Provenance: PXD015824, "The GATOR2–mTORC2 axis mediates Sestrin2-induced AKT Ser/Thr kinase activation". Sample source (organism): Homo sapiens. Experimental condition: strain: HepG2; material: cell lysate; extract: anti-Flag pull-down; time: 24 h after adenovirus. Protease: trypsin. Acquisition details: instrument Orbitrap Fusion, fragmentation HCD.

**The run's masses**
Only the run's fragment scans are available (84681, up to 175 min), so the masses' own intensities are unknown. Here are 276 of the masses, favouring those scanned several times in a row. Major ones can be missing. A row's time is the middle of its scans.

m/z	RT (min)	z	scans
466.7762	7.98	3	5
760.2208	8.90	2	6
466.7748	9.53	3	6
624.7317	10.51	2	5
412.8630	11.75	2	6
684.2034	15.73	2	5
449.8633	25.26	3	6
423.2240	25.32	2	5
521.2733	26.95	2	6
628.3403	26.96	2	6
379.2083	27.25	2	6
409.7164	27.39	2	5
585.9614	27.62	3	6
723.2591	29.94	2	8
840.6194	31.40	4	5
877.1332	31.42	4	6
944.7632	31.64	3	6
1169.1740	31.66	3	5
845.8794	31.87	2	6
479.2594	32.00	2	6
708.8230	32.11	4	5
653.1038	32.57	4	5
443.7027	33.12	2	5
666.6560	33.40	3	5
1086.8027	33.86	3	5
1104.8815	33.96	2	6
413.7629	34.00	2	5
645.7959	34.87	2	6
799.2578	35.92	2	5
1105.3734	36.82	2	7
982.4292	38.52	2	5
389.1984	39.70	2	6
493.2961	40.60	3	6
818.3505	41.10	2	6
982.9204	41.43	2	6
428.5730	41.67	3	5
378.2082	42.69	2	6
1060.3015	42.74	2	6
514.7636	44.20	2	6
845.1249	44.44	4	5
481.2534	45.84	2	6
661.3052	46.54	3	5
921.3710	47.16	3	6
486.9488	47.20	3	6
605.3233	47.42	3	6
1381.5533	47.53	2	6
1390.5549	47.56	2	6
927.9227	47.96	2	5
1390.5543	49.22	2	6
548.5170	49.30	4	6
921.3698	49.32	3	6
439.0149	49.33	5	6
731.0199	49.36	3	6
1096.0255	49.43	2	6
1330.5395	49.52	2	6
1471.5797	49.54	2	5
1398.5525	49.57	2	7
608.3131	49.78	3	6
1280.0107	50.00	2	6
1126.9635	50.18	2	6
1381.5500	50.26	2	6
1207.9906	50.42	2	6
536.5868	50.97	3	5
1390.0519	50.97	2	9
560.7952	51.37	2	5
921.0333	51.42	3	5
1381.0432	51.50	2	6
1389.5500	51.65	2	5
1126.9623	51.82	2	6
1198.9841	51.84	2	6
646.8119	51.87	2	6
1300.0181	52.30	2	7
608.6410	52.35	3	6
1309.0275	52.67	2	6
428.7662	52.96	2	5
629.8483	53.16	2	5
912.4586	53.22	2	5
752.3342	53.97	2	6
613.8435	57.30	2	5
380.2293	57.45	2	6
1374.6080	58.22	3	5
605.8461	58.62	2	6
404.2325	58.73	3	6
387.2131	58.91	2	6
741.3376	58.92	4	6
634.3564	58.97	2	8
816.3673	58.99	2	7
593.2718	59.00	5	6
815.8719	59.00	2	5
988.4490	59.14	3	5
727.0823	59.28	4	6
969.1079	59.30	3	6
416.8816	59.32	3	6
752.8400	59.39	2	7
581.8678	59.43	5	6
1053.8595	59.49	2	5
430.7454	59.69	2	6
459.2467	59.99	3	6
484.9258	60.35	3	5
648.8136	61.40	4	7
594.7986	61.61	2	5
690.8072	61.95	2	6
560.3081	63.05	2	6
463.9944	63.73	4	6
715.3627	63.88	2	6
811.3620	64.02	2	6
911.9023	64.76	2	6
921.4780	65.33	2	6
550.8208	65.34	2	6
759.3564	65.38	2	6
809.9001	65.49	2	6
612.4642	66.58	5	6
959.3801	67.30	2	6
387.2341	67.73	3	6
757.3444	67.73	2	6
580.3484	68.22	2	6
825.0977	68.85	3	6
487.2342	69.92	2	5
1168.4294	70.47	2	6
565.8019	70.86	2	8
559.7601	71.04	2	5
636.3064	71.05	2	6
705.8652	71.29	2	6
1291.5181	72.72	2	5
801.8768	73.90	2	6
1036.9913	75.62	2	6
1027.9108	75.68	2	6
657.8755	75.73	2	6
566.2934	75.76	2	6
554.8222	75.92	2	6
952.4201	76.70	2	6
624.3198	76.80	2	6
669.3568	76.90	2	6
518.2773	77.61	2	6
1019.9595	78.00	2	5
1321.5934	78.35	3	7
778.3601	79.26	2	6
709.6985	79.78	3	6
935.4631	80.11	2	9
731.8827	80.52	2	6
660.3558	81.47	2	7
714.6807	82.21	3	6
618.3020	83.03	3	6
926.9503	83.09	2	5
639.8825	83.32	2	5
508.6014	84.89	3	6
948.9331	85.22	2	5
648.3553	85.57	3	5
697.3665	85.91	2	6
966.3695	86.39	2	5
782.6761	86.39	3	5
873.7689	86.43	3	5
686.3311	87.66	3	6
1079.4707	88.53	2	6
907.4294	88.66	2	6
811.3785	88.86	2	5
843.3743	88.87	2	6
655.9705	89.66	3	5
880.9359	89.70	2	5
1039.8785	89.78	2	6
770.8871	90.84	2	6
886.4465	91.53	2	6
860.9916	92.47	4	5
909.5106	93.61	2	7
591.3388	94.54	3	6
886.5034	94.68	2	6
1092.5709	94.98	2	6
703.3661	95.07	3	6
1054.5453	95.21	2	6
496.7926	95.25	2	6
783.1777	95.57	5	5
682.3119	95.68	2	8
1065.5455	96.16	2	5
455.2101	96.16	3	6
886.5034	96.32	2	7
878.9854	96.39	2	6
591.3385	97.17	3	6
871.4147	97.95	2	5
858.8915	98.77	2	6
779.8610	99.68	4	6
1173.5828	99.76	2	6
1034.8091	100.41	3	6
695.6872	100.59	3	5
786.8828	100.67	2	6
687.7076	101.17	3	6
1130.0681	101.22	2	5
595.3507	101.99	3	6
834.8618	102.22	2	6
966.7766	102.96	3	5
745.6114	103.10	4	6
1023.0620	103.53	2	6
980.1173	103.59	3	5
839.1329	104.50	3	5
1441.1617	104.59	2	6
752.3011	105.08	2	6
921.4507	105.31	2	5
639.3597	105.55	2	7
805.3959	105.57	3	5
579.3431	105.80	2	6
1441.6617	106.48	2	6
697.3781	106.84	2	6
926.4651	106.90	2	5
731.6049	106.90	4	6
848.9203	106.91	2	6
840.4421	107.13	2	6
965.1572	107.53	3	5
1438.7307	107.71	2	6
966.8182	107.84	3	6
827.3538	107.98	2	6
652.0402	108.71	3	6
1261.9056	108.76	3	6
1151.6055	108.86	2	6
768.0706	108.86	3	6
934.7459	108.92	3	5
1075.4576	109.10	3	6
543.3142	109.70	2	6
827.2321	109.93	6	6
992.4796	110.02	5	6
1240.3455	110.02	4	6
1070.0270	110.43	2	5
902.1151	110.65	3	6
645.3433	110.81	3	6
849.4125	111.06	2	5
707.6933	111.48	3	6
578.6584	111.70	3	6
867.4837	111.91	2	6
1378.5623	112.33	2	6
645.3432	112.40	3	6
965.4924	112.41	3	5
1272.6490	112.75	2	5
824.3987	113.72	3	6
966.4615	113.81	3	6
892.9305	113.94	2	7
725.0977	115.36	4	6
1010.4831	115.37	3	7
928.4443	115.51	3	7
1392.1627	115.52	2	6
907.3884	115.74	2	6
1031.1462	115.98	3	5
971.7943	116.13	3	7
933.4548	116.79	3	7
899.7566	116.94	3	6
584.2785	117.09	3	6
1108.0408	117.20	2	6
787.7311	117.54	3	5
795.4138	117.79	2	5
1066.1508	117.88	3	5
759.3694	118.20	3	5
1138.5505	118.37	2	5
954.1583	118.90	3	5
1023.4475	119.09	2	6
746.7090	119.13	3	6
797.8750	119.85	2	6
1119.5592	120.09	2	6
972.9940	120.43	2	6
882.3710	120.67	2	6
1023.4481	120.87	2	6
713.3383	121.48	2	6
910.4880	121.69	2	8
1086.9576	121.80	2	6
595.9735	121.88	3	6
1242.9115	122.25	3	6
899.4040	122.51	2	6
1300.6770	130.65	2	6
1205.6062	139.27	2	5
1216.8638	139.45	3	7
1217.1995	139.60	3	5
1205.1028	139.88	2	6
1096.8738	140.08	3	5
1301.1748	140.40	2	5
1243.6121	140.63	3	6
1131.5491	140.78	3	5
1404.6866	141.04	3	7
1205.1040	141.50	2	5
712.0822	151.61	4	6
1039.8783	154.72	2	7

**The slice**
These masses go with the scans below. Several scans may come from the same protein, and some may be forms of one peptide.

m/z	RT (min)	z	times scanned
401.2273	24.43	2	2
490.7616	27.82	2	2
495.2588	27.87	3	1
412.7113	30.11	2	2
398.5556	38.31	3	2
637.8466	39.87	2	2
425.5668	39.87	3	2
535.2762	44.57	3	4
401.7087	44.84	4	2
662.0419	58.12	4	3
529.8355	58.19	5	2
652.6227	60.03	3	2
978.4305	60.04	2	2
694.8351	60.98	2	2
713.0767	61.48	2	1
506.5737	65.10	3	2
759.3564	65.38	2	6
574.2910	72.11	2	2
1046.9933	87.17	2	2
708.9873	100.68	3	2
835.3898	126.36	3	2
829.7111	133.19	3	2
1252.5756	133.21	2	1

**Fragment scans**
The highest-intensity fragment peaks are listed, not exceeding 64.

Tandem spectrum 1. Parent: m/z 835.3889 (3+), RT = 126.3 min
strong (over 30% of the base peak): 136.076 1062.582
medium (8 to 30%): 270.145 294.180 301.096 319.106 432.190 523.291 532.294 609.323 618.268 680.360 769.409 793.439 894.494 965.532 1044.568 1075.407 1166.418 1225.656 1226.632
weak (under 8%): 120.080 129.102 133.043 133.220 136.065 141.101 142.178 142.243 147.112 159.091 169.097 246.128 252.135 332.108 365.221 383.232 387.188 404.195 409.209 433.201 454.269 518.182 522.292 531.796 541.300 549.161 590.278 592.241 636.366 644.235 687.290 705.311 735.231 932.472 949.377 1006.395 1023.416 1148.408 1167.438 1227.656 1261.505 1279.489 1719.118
Peaks accounted for:
1062.582,y_10
136.076,Y immonium
680.360,y_6
894.494,y_8
1225.656,y_11
319.106,b_3
609.323,y_5
294.180,y_2
432.190,b_4
965.532,y_9
618.268,b_5
793.439,y_7
270.145,PAT internal
301.096,b_3-H2O
1166.418,b_10
1044.568,y_10-H2O
532.294,y_10++ M+1
404.195,a_4
169.097,PA internal
252.135,PAT-H2O internal
159.091,W immonium
531.796,y_10++
454.269,PATIA internal
133.043,a_1
522.292,y_4
949.377,b_8
1006.395,b_9
687.290,b_6-H2O
590.278,a_5
705.311,b_6
141.101,PA-CO internal
147.112,y_1
541.300,PATIAS internal
1279.489,b_11
387.188,ASID internal
1148.408,b_10-H2O
332.108,SED internal
409.209,y_3
1261.505,b_11-H2O
383.232,PATI internal
129.102,y_1-H2O
120.080,F immonium
Best candidate: C(+57.02)SAIWSEDGC(+57.02)IYPATIASIDFK
P(correct): 99%

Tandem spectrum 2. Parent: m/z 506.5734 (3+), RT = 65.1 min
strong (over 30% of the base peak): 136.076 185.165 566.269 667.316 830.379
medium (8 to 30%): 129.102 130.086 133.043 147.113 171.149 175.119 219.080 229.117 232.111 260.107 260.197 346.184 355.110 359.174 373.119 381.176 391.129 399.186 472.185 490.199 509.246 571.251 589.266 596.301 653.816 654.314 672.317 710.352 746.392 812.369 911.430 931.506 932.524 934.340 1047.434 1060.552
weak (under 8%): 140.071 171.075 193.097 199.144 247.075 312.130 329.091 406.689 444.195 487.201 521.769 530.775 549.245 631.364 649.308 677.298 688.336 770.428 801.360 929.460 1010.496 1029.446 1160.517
Peaks accounted for:
566.269,y_5
136.076,Y immonium
667.316,y_6
830.379,y_7
509.246,y_4
812.369,y_7-H2O
346.184,y_3
373.119,b_3-H2O
472.185,b_4-H2O
490.199,b_4
571.251,b_5-H2O
911.430,y_8-H2O
589.266,b_5
232.111,C(+57.02)V-CO internal
260.107,C(+57.02)V internal
391.129,b_3
133.043,C(cam) immonium
175.119,y_1
359.174,C(+57.02)VV internal
171.149,VV-CO internal
199.144,VV internal
406.689,y_7-H2O++
549.245,y_5-NH3
649.308,y_6-H2O
688.336,b_6
Best candidate: ETC(+57.02)VVVYTGYGNR
P(correct): 99%
Probably mixed in: VLDMEGKDEELIK/3 at m/z 506.93, with y_1 147.113, y_2 260.197, y_5 631.364, y_6 746.392, y_8 931.506, y_9 1060.552

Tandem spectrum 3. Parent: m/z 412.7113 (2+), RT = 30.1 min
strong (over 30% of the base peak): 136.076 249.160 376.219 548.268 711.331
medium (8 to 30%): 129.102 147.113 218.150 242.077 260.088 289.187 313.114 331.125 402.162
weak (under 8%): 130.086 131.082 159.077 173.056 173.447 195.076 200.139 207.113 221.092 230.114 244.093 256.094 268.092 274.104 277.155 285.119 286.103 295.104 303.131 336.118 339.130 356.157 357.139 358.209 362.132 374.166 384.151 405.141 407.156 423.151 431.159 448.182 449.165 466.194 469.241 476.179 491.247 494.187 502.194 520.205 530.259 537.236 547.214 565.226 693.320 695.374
Peaks accounted for:
136.076,Y immonium
548.268,y_6
711.331,y_7
249.160,a_2
376.219,y_4
218.150,y_2
147.113,y_1
129.102,y_1-H2O
289.187,y_3
260.088,GDS internal
242.077,GDS-H2O internal
331.125,GDSA internal
336.118,YGD internal
130.086,y_1-NH3
200.139,y_2-H2O
491.247,y_5
159.077,SA internal
530.259,y_6-H2O
256.094,DSA-H2O internal
423.151,YGDS internal
230.114,SAA internal
693.320,y_7-H2O
277.155,b_2
221.092,YG internal
131.082,SA-CO internal
173.056,GD internal
274.104,DSA internal
358.209,y_4-H2O
Best candidate: LYGDSAAK
P(correct): 99%

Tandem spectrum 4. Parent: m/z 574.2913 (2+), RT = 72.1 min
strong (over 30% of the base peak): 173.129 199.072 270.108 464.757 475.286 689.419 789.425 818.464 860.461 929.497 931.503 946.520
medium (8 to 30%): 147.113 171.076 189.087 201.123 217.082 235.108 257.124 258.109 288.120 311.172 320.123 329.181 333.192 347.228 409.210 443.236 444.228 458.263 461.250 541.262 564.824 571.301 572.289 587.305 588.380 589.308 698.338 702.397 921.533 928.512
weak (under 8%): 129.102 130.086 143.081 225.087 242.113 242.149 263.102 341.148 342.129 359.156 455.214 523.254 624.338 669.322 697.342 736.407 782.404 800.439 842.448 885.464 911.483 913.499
Peaks accounted for:
789.425,y_6
860.461,y_7
270.108,b_3-H2O
931.503,y_8
199.072,b_2-H2O
702.397,y_5
217.082,b_2
589.308,y_4
189.087,a_2
147.113,y_1
333.192,y_2
329.181,SLQ internal
444.228,y_3-NH3
571.301,y_4-H2O
461.250,y_3
443.236,y_3-H2O
288.120,b_3
311.172,SLQ-H2O internal
541.262,b_6-H2O
130.086,y_1-NH3
129.102,y_1-H2O
359.156,b_4
342.129,b_4-NH3
341.148,b_4-H2O
669.322,b_7-H2O
842.448,y_7-H2O
Best candidate: N(+0.98)TAASLQQWK
P(correct): 98%

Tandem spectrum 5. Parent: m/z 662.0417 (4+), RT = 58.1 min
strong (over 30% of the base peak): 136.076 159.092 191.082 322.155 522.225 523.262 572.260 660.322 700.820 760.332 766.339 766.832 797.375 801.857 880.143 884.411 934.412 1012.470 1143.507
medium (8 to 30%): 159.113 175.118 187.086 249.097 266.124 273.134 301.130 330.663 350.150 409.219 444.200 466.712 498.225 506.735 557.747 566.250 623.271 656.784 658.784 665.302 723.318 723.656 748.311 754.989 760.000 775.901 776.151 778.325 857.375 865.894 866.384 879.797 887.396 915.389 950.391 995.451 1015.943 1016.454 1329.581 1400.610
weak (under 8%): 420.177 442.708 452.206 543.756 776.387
Peaks accounted for:
136.076,Y immonium
660.322,y_5
884.411,y_7
523.262,y_4
1012.470,y_8
159.092,W immonium
322.155,a_2
797.375,y_6
522.225,b_7++
1143.507,y_9
801.857,y_13++
572.260,y_9++
934.412,y_15++
700.820,y_11++
766.339,y_12++
175.118,y_1
557.747,b_8++
301.130,HY internal
665.302,y_10++
350.150,b_2
915.389,b_6
658.784,b_10++
273.134,HY-CO internal
723.656,y_17+++ M+1
857.375,y_14-NH3++
1329.581,y_10
623.271,b_9++
266.124,QH internal
656.784,y_10-NH3++
498.225,y_8-NH3++
1400.610,y_11
409.219,y_3
566.250,QHYH internal
865.894,y_14++
995.451,y_8-NH3
330.663,y_5++
1015.943,y_16++
778.325,b_5
887.396,a_6
506.735,y_8++
723.318,y_17+++
452.206,WQH internal
442.708,y_7++
Best candidate: YWQHYHQAMAWMQSHHNAYR
P(correct): 99%

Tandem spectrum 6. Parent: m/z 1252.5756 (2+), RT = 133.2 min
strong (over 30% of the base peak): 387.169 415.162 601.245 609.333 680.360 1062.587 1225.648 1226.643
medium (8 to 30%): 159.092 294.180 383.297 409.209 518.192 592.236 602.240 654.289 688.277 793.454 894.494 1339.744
The same neutral mass as scan 1, at another charge, but 7 min later. Shared peaks include scan 1's y_2, y_3, y_5, y_6, y_7, y_8, y_10 and y_11.
Peaks accounted for:
1062.587,y_10
1226.643,y_11 M+1
680.360,y_6
1225.648,y_11
609.333,y_5
409.209,y_3
793.454,y_7
294.180,y_2
159.092,W immonium
894.494,y_8
518.192,WSED internal
Best candidate: C(+57.02)SAIWSEDGC(+57.02)IYPATIASIDFK
P(correct): 90%

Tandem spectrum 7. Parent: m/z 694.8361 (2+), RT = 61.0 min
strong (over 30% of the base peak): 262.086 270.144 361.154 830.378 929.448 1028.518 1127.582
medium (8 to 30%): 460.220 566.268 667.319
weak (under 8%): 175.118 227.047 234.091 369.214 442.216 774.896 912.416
Against scan 2, this peptide measures about 129.04 Da lighter. Shared peaks include that scan's y_1, y_5, y_6 and y_7. Shifted by that mass: scan 2's b_3 to 262.086 (b_2 here), b_4 to 361.154 (b_3 here), b_5 to 460.220 (b_4 here).
Peaks accounted for:
830.378,y_7
929.448,y_8
1028.518,y_9
1127.582,y_10
262.086,b_2
361.154,b_3
667.319,y_6
566.268,y_5
460.220,b_4
234.091,a_2
912.416,y_8-NH3
175.118,y_1
442.216,b_4-H2O
Best candidate: TC(+57.02)VVVYTGYGNR
P(correct): 99%

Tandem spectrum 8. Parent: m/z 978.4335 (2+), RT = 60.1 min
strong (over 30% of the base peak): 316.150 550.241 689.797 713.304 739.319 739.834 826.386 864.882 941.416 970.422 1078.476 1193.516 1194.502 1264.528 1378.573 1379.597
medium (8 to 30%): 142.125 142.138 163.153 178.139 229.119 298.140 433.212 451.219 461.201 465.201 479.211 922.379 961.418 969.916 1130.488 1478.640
Peaks accounted for:
1078.476,y_8
1378.573,y_11
826.386,y_6
1193.516,y_9
941.416,y_7
1264.528,y_10
713.304,y_5
316.150,b_3
689.797,y_11++
550.241,y_4
739.319,y_12++
1130.488,b_10
461.201,b_4-H2O
229.119,b_2
298.140,b_3-H2O
479.211,b_4
451.219,a_4
969.916,parent-NH3++
465.201,DSYV internal
Best candidate: LDSYVNADHDLYC(+57.02)NTR
P(correct): 99%

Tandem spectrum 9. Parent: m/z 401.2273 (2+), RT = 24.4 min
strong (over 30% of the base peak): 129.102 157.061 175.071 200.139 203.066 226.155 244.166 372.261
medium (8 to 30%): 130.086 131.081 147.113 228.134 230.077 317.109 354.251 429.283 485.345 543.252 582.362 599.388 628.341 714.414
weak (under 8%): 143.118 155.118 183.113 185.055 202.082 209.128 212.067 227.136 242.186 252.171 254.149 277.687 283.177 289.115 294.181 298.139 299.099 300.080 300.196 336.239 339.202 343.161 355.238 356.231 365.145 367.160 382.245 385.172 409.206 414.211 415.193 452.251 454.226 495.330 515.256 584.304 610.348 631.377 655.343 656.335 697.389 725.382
Peaks accounted for:
244.166,y_2
129.102,y_1-H2O
372.261,y_3
226.155,y_2-H2O
175.071,a_2
200.139,NI-CO internal
203.066,b_2
599.388,y_5
230.077,DN internal
147.113,y_1
485.345,y_4
317.109,b_3
130.086,y_1-NH3
228.134,NI internal
714.414,y_6
582.362,y_5-NH3
354.251,y_3-H2O
242.186,IK internal
697.389,y_6-NH3
299.099,b_3-H2O
185.055,b_2-H2O
343.161,DNI internal
202.082,DN-CO internal
289.115,a_3
356.231,NIK internal
355.238,y_3-NH3
300.080,b_3-NH3
300.196,y_5++
655.343,b_6
Best candidate: SDNIKPK
P(correct): 99%

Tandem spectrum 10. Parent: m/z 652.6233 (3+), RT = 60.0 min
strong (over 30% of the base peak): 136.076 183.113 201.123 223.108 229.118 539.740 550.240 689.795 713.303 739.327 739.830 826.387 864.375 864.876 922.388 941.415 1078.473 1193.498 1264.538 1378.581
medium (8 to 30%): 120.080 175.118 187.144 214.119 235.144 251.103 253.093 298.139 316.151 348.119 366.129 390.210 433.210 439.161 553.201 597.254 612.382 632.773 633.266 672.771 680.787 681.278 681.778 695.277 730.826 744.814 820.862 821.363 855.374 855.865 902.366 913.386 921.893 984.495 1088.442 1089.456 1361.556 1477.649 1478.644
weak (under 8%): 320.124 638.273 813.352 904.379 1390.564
Same neutral mass as scan 8, at another charge and at about the same time. The peaks in common include that scan's y_6, y_7, y_8, y_9, y_10, y_11, y_11++ and y_12++.
Peaks accounted for:
941.415,y_7
1078.473,y_8
826.387,y_6
739.830,y_12++ M+1
739.327,y_12++
689.795,y_11++
713.303,y_5
864.876,y_14++ M+1
229.118,b_2
1378.581,y_11
1193.498,y_9
922.388,y_15++ M+1
864.375,y_14++
201.123,a_2
223.108,SY-CO internal
136.076,Y immonium
550.240,y_4
539.740,y_8++
1264.538,y_10
348.119,DSY-H2O internal
251.103,SY internal
921.893,y_15++
632.773,y_10++
821.363,y_13++ M+1
681.778,y_11-NH3++ M+1
681.278,y_11-NH3++
597.254,y_9++
316.151,b_3
820.862,y_13++
175.118,y_1
366.129,DSY internal
855.865,y_14-NH3++
298.139,b_3-H2O
1361.556,y_11-NH3
855.374,y_14-H2O++
390.210,y_3
214.119,VN internal
1478.644,y_12 M+1
253.093,DH internal
439.161,ADHD internal
1477.649,y_12
680.787,y_11-H2O++
Best candidate: LDSYVNADHDLYC(+57.02)NTR
P(correct): 99%

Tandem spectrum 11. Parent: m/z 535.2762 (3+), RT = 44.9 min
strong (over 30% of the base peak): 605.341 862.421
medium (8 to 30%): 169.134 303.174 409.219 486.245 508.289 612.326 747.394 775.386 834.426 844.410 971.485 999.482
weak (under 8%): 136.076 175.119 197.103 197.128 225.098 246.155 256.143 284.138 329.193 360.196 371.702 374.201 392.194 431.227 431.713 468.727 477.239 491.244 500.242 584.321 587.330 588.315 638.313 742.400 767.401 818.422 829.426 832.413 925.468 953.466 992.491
Peaks accounted for:
605.341,y_5
862.421,b_7
409.219,y_3
844.410,b_7-H2O
834.426,a_7
508.289,y_4
999.482,b_8
971.485,a_8
303.174,y_5++
775.386,b_6
169.134,PV-CO internal
747.394,a_6
612.326,b_5
175.119,y_1
329.193,b_3
588.315,y_5-NH3
742.400,y_6
829.426,y_7
136.076,Y immonium
392.194,y_3-NH3
197.128,PV internal
500.242,b_8++
284.138,PW internal
197.103,SH-CO internal
431.713,b_7++
371.702,y_6++
431.227,PVYA internal
491.244,b_8-H2O++
992.491,y_8
638.313,y_10++
225.098,SH internal
246.155,y_2
256.143,PW-CO internal
Best candidate: ATRPWYSHPVYAR
P(correct): 99%

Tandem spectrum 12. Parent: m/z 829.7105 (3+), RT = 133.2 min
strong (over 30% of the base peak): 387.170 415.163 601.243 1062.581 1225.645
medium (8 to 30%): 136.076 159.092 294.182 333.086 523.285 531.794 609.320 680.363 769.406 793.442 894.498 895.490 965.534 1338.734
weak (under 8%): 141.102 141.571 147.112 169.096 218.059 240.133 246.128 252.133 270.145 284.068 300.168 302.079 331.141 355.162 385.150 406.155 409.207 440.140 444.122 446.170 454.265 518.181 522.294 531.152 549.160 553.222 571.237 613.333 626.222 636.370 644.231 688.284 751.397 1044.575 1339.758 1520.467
Against scan 6, the neutral mass is about 17.03 Da lighter. The peaks in common include scan 6's y_2, y_3, y_5, y_6, y_7, y_8, y_10 and y_11.
Peaks accounted for:
1062.581,y_10
601.243,b_5
1225.645,y_11
387.170,a_4
415.163,b_4
680.363,y_6
159.092,W immonium
136.076,Y immonium
894.498,y_8
609.320,y_5
965.534,y_9
294.182,y_2
793.442,y_7
333.086,DGC(+57.02) internal
531.794,y_10++
523.285,y_10-NH3++
1338.734,y_12
284.068,b_3-H2O
1044.575,y_10-H2O
409.207,y_3
522.294,y_4
270.145,PAT internal
302.079,b_3
688.284,b_6
331.141,GC(+57.02)I internal
613.333,y_11++
454.265,PATIA internal
252.133,PAT-H2O internal
169.096,PA internal
300.168,IW internal
446.170,DGC(+57.02)I internal
147.112,y_1
218.059,GC(+57.02) internal
141.102,PA-CO internal
Best candidate: C(+39.99)SAIWSEDGC(+57.02)IYPATIASIDFK
P(correct): 70%

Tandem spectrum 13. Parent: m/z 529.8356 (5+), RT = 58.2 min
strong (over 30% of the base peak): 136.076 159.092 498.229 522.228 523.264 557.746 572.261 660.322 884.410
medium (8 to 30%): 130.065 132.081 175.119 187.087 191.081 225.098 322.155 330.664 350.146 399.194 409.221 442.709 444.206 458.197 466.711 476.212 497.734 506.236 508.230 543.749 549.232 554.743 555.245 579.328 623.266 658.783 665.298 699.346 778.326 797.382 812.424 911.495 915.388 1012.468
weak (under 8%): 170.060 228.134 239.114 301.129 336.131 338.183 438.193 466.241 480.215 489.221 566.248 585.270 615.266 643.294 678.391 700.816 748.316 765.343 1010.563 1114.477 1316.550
The same neutral mass as scan 5, at another charge and at about the same time. The peaks in common include that scan's y_5++, y_6, y_7, y_7++, y_8, y_9++, y_10++ and y_11++.
Peaks accounted for:
159.092,W immonium
660.322,y_5
557.746,b_8++
523.264,y_4
522.228,b_7++
498.229,y_8-NH3++
572.261,y_9++
136.076,Y immonium
884.410,y_7
797.382,y_6
497.734,y_8-H2O++
658.783,b_10++
623.266,b_9++
322.155,a_2
399.194,y_6++
915.388,b_6
225.098,SH internal
442.709,y_7++
330.664,y_5++
175.119,y_1
409.221,y_3
1012.468,y_8
350.146,b_2
549.232,b_8-NH3++
665.298,y_10++
506.236,y_4-NH3
458.197,b_6++
778.326,b_5
615.266,b_4
643.294,y_5-NH3
1316.550,b_10
700.816,y_11++
566.248,QHYH internal
338.183,y_2
301.129,HY internal
1114.477,b_8
Best candidate: YWQHYHQAMAWMQSHHNAYR
P(correct): 99%

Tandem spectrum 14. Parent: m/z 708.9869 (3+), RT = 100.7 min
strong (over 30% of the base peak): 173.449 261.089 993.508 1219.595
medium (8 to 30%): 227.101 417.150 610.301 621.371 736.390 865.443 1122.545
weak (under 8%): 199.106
Peaks accounted for:
1219.595,y_10
993.508,y_8
261.089,b_2
1122.545,y_9
610.301,y_10++
621.371,y_5
865.443,y_7
736.390,y_6
227.101,PE internal
417.150,b_4-H2O
199.106,PE-CO internal
Best candidate: (+42.01)-AM(+15.99)SSGGSGGGVPEQEDSVLFR
P(correct): 90%

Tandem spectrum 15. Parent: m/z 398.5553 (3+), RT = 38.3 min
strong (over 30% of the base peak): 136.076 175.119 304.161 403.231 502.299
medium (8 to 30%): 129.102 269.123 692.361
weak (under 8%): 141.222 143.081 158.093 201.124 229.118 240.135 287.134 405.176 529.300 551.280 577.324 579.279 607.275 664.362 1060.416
Peaks accounted for:
403.231,y_3
136.076,Y immonium
502.299,y_4
175.119,y_1
304.161,y_2
692.361,b_6
287.134,y_2-NH3
201.124,VE-CO internal
529.300,b_5
664.362,a_6
229.118,VE internal
158.093,y_1-NH3
Best candidate: LKETGYVVER
P(correct): 90%

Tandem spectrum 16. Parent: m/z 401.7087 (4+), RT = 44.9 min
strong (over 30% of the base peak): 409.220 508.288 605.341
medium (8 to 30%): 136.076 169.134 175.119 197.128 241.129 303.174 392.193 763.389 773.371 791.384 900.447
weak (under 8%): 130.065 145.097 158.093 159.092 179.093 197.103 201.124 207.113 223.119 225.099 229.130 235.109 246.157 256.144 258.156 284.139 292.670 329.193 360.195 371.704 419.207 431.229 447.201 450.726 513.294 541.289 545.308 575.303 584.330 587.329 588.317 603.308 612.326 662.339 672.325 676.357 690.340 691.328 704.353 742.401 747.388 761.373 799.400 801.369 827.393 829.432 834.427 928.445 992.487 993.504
Same neutral mass as scan 11, at another charge and at about the same time. Recurring here: scan 11's y_3, y_4, y_5, y_5++, y_6, y_6++, y_7 and y_8.
Peaks accounted for:
605.341,y_5
409.220,y_3
508.288,y_4
169.134,PV-CO internal
175.119,y_1
136.076,Y immonium
303.174,y_5++
392.193,y_3-NH3
197.128,PV internal
541.289,TRPW internal
588.317,y_5-NH3
284.139,PW internal
256.144,PW-CO internal
829.432,y_7
225.099,SH internal
258.156,TR internal
360.195,PVY internal
329.193,b_3
197.103,SH-CO internal
229.130,y_2-NH3
742.401,y_6
159.092,W immonium
992.487,y_8
246.157,y_2
447.201,PWY internal
207.113,YA-CO internal
584.330,a_5
235.109,YA internal
145.097,a_2
158.093,y_1-NH3
431.229,PVYA internal
371.704,y_6++
612.326,b_5
603.308,RPWY internal
Best candidate: ATRPWYSHPVYAR
P(correct): 99%

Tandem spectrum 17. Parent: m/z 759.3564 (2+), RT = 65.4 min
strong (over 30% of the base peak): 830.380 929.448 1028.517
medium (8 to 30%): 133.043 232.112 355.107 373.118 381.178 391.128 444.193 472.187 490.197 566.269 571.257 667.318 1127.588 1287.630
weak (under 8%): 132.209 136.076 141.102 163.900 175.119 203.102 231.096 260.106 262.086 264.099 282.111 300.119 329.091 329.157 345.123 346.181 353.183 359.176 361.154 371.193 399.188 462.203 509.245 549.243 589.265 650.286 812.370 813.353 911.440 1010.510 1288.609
The same neutral mass as scan 2, in a different charge state and at about the same time. Shared peaks include scan 2's b_4, b_5, y_1, y_3, y_4, y_5, y_6 and y_7.
Peaks accounted for:
1028.517,y_9
929.448,y_8
830.380,y_7
373.118,b_3-H2O
667.318,y_6
1127.588,y_10
566.269,y_5
391.128,b_3
472.187,b_4-H2O
490.197,b_4
133.043,C(cam) immonium
232.112,C(+57.02)V-CO internal
571.257,b_5-H2O
260.106,C(+57.02)V internal
589.265,b_5
359.176,C(+57.02)VV internal
361.154,TC(+57.02)V internal
509.245,y_4
813.353,y_7-NH3
346.181,y_3
549.243,y_5-NH3
1010.510,y_9-H2O
812.370,y_7-H2O
175.119,y_1
650.286,y_6-NH3
911.440,y_8-H2O
462.203,a_4
329.157,y_3-NH3
262.086,TC(+57.02) internal
203.102,a_2
231.096,b_2
136.076,Y immonium
Best candidate: ETC(+57.02)VVVYTGYGNR
P(correct): 99%

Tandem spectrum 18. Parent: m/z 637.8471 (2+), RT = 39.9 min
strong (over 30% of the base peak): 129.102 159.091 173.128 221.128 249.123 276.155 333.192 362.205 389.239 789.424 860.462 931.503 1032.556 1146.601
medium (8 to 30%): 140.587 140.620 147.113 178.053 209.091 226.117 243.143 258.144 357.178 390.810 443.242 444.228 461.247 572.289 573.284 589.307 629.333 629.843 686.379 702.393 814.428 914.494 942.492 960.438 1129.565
Against scan 4, this peptide measures about 127.11 Da heavier. Recurring here: scan 4's y_1, y_2, y_3, y_4, y_5, y_6, y_7 and y_8.
Peaks accounted for:
129.102,y_1-H2O
1032.556,y_9
1146.601,y_10
860.462,y_7
931.503,y_8
333.192,y_2
789.424,y_6
159.091,W immonium
444.228,y_3-NH3
147.113,y_1
443.242,y_3-H2O
942.492,b_9
702.393,y_5
589.307,y_4
461.247,y_3
814.428,b_8
243.143,b_2
1129.565,y_10-NH3
629.333,parent-NH3++
686.379,b_7
226.117,b_2-NH3
572.289,y_4-NH3
Best candidate: KNTAASLQQWK
P(correct): 99%

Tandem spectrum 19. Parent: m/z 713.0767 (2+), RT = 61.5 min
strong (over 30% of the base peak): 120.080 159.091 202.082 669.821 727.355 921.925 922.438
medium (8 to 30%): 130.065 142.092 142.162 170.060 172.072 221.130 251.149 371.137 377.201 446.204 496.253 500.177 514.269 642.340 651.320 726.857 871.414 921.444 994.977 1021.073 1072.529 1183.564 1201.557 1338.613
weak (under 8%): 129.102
Peaks accounted for: none
Best candidate: unassigned

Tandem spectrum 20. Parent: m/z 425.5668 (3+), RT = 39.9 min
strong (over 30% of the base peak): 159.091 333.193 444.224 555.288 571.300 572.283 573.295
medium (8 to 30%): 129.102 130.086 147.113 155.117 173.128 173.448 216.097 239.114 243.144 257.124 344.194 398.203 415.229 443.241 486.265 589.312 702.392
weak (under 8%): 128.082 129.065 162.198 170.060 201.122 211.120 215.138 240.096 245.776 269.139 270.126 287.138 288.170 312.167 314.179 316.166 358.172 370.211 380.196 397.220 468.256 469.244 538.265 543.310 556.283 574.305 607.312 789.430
The same neutral mass as scan 18, at another charge and at about the same time. The peaks in common include scan 18's b_2, y_1, y_2, y_4, y_5 and y_6.
Peaks accounted for:
572.283,y_4-NH3
573.295,b_6
159.091,W immonium
333.193,y_2
444.224,y_3-NH3
571.300,y_4-H2O
555.288,b_6-H2O
147.113,y_1
415.229,b_4
589.312,y_4
129.102,y_1-H2O
486.265,b_5
173.128,SL-CO internal
243.144,b_2
443.241,y_3-H2O
130.086,y_1-NH3
216.097,NT internal
702.392,y_5
344.194,b_3
398.203,b_4-NH3
257.124,QQ internal
469.244,b_5-NH3
370.211,LQQ internal
556.283,b_6-NH3
397.220,b_4-H2O
316.166,y_2-NH3
468.256,b_5-H2O
789.430,y_6
358.172,NTAA internal
201.122,SL internal
Best candidate: KNTAASLQQWK
P(correct): 99%

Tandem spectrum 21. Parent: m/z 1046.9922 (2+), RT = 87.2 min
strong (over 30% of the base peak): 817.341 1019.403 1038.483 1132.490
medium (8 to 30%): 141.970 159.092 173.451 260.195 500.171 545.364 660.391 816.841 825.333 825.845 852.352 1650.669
Peaks accounted for:
1132.490,b_11
1019.403,b_10
1038.483,parent-NH3++
817.341,b_8
852.352,b_16-NH3++
260.195,y_2
825.333,b_15++
545.364,y_5
660.391,y_6
159.092,W immonium
Best candidate: RGTGQSDDSDIWDDTALIK
P(correct): 90%

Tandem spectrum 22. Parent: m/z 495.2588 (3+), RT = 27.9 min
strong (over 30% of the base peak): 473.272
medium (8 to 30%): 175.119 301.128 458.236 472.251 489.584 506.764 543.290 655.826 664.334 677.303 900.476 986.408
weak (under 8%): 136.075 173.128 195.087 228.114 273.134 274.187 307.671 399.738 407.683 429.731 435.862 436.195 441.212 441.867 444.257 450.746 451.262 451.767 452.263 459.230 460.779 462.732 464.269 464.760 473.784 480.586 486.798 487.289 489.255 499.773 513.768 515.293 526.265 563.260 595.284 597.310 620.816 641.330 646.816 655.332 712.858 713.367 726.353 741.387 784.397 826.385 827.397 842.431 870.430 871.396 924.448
Peaks accounted for:
489.584,parent-NH3+++
458.236,y_4
664.334,y_12++
543.290,b_5
472.251,b_4
506.764,y_9++
175.119,y_1
655.826,y_12-NH3++
655.332,b_12++
827.397,y_7-NH3
620.816,y_11++
489.255,parent-H2O+++
726.353,y_6-NH3
870.430,b_8
515.293,a_5
924.448,y_8-NH3
307.671,y_5++
513.768,b_9++
462.732,y_8-NH3++
441.212,y_4-NH3
526.265,b_5-NH3
228.114,b_4-NH3++
741.387,b_7
444.257,a_4
842.431,a_8
597.310,y_5-NH3
646.816,b_12-NH3++
Best candidate: RSVEAPTERPGER
P(correct): 99%

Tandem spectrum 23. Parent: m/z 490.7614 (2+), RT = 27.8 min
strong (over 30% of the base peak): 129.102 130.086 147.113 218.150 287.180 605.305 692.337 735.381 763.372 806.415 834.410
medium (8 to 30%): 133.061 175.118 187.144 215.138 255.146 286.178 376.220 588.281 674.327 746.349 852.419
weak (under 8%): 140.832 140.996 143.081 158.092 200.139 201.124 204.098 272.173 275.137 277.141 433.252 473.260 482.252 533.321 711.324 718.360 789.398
Compared with scan 3, this peptide measures about 156.10 Da heavier. The peaks in common include that scan's y_1, y_2, y_4 and y_7. Shifted by that mass: that scan's b_2 to 433.252 (b_3 here).
Peaks accounted for:
605.305,b_5
806.415,a_8
763.372,b_7
735.381,a_7
692.337,b_6
129.102,y_1-H2O
147.113,y_1
834.410,b_8
130.086,y_1-NH3
218.150,y_2
674.327,b_6-H2O
588.281,b_5-NH3
746.349,b_7-NH3
376.220,y_4
711.324,y_7
482.252,parent-NH3++
433.252,b_3
201.124,y_2-NH3
200.139,y_2-H2O
143.081,AA internal
Best candidate: RLYGDSAAK
P(correct): 99%

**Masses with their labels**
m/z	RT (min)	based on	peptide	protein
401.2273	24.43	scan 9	SDNIKPK	SMN1
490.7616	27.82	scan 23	RLYGDSAAK	GEMIN8
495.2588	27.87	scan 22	RSVEAPTERPGER	GEMIN8
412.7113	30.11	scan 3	LYGDSAAK	GEMIN8
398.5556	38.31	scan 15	LKETGYVVER	-
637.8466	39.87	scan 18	KNTAASLQQWK	SMN1
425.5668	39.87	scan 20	KNTAASLQQWK	SMN1
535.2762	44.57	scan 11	ATRPWYSHPVYAR	GEMIN8
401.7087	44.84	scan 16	ATRPWYSHPVYAR	GEMIN8
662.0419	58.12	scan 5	YWQHYHQAMAWMQSHHNAYR	GEMIN8
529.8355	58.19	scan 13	YWQHYHQAMAWMQSHHNAYR	GEMIN8
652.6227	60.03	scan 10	LDSYVNADHDLYC(+57.02)NTR	GEMIN8
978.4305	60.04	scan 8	LDSYVNADHDLYC(+57.02)NTR	GEMIN8
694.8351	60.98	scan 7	TC(+57.02)VVVYTGYGNR	SMN1
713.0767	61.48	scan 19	not assigned	-
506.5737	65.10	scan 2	ETC(+57.02)VVVYTGYGNR	SMN1
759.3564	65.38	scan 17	ETC(+57.02)VVVYTGYGNR	SMN1
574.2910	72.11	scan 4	N(+0.98)TAASLQQWK	SMN1
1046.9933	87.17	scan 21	RGTGQSDDSDIWDDTALIK	SMN1
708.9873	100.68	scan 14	(+42.01)-AM(+15.99)SSGGSGGGVPEQEDSVLFR	SMN1
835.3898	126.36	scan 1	C(+57.02)SAIWSEDGC(+57.02)IYPATIASIDFK	SMN1
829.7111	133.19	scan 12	C(+39.99)SAIWSEDGC(+57.02)IYPATIASIDFK (uncertain)	SMN1, if the peptide is right
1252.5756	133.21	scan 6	C(+57.02)SAIWSEDGC(+57.02)IYPATIASIDFK	SMN1

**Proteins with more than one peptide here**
- Scans 1, 2, 4, 6, 7, 9, 14, 17, 18, 20 and 21: 8 peptides of Survival motor neuron protein (SMN1, Q16637). These scans cover residues 2-41, 83-93, 98-119, 121-133 and 180-186 of its 294 residues. Scan 12 may belong here too.
- Scans 3, 5, 8, 10, 11, 13, 16, 22 and 23: 6 peptides of Gem-associated protein 8 (GEMIN8, Q9NWZ8). These scans cover residues 11-43, 168-196 and 203-211 of its 242 residues.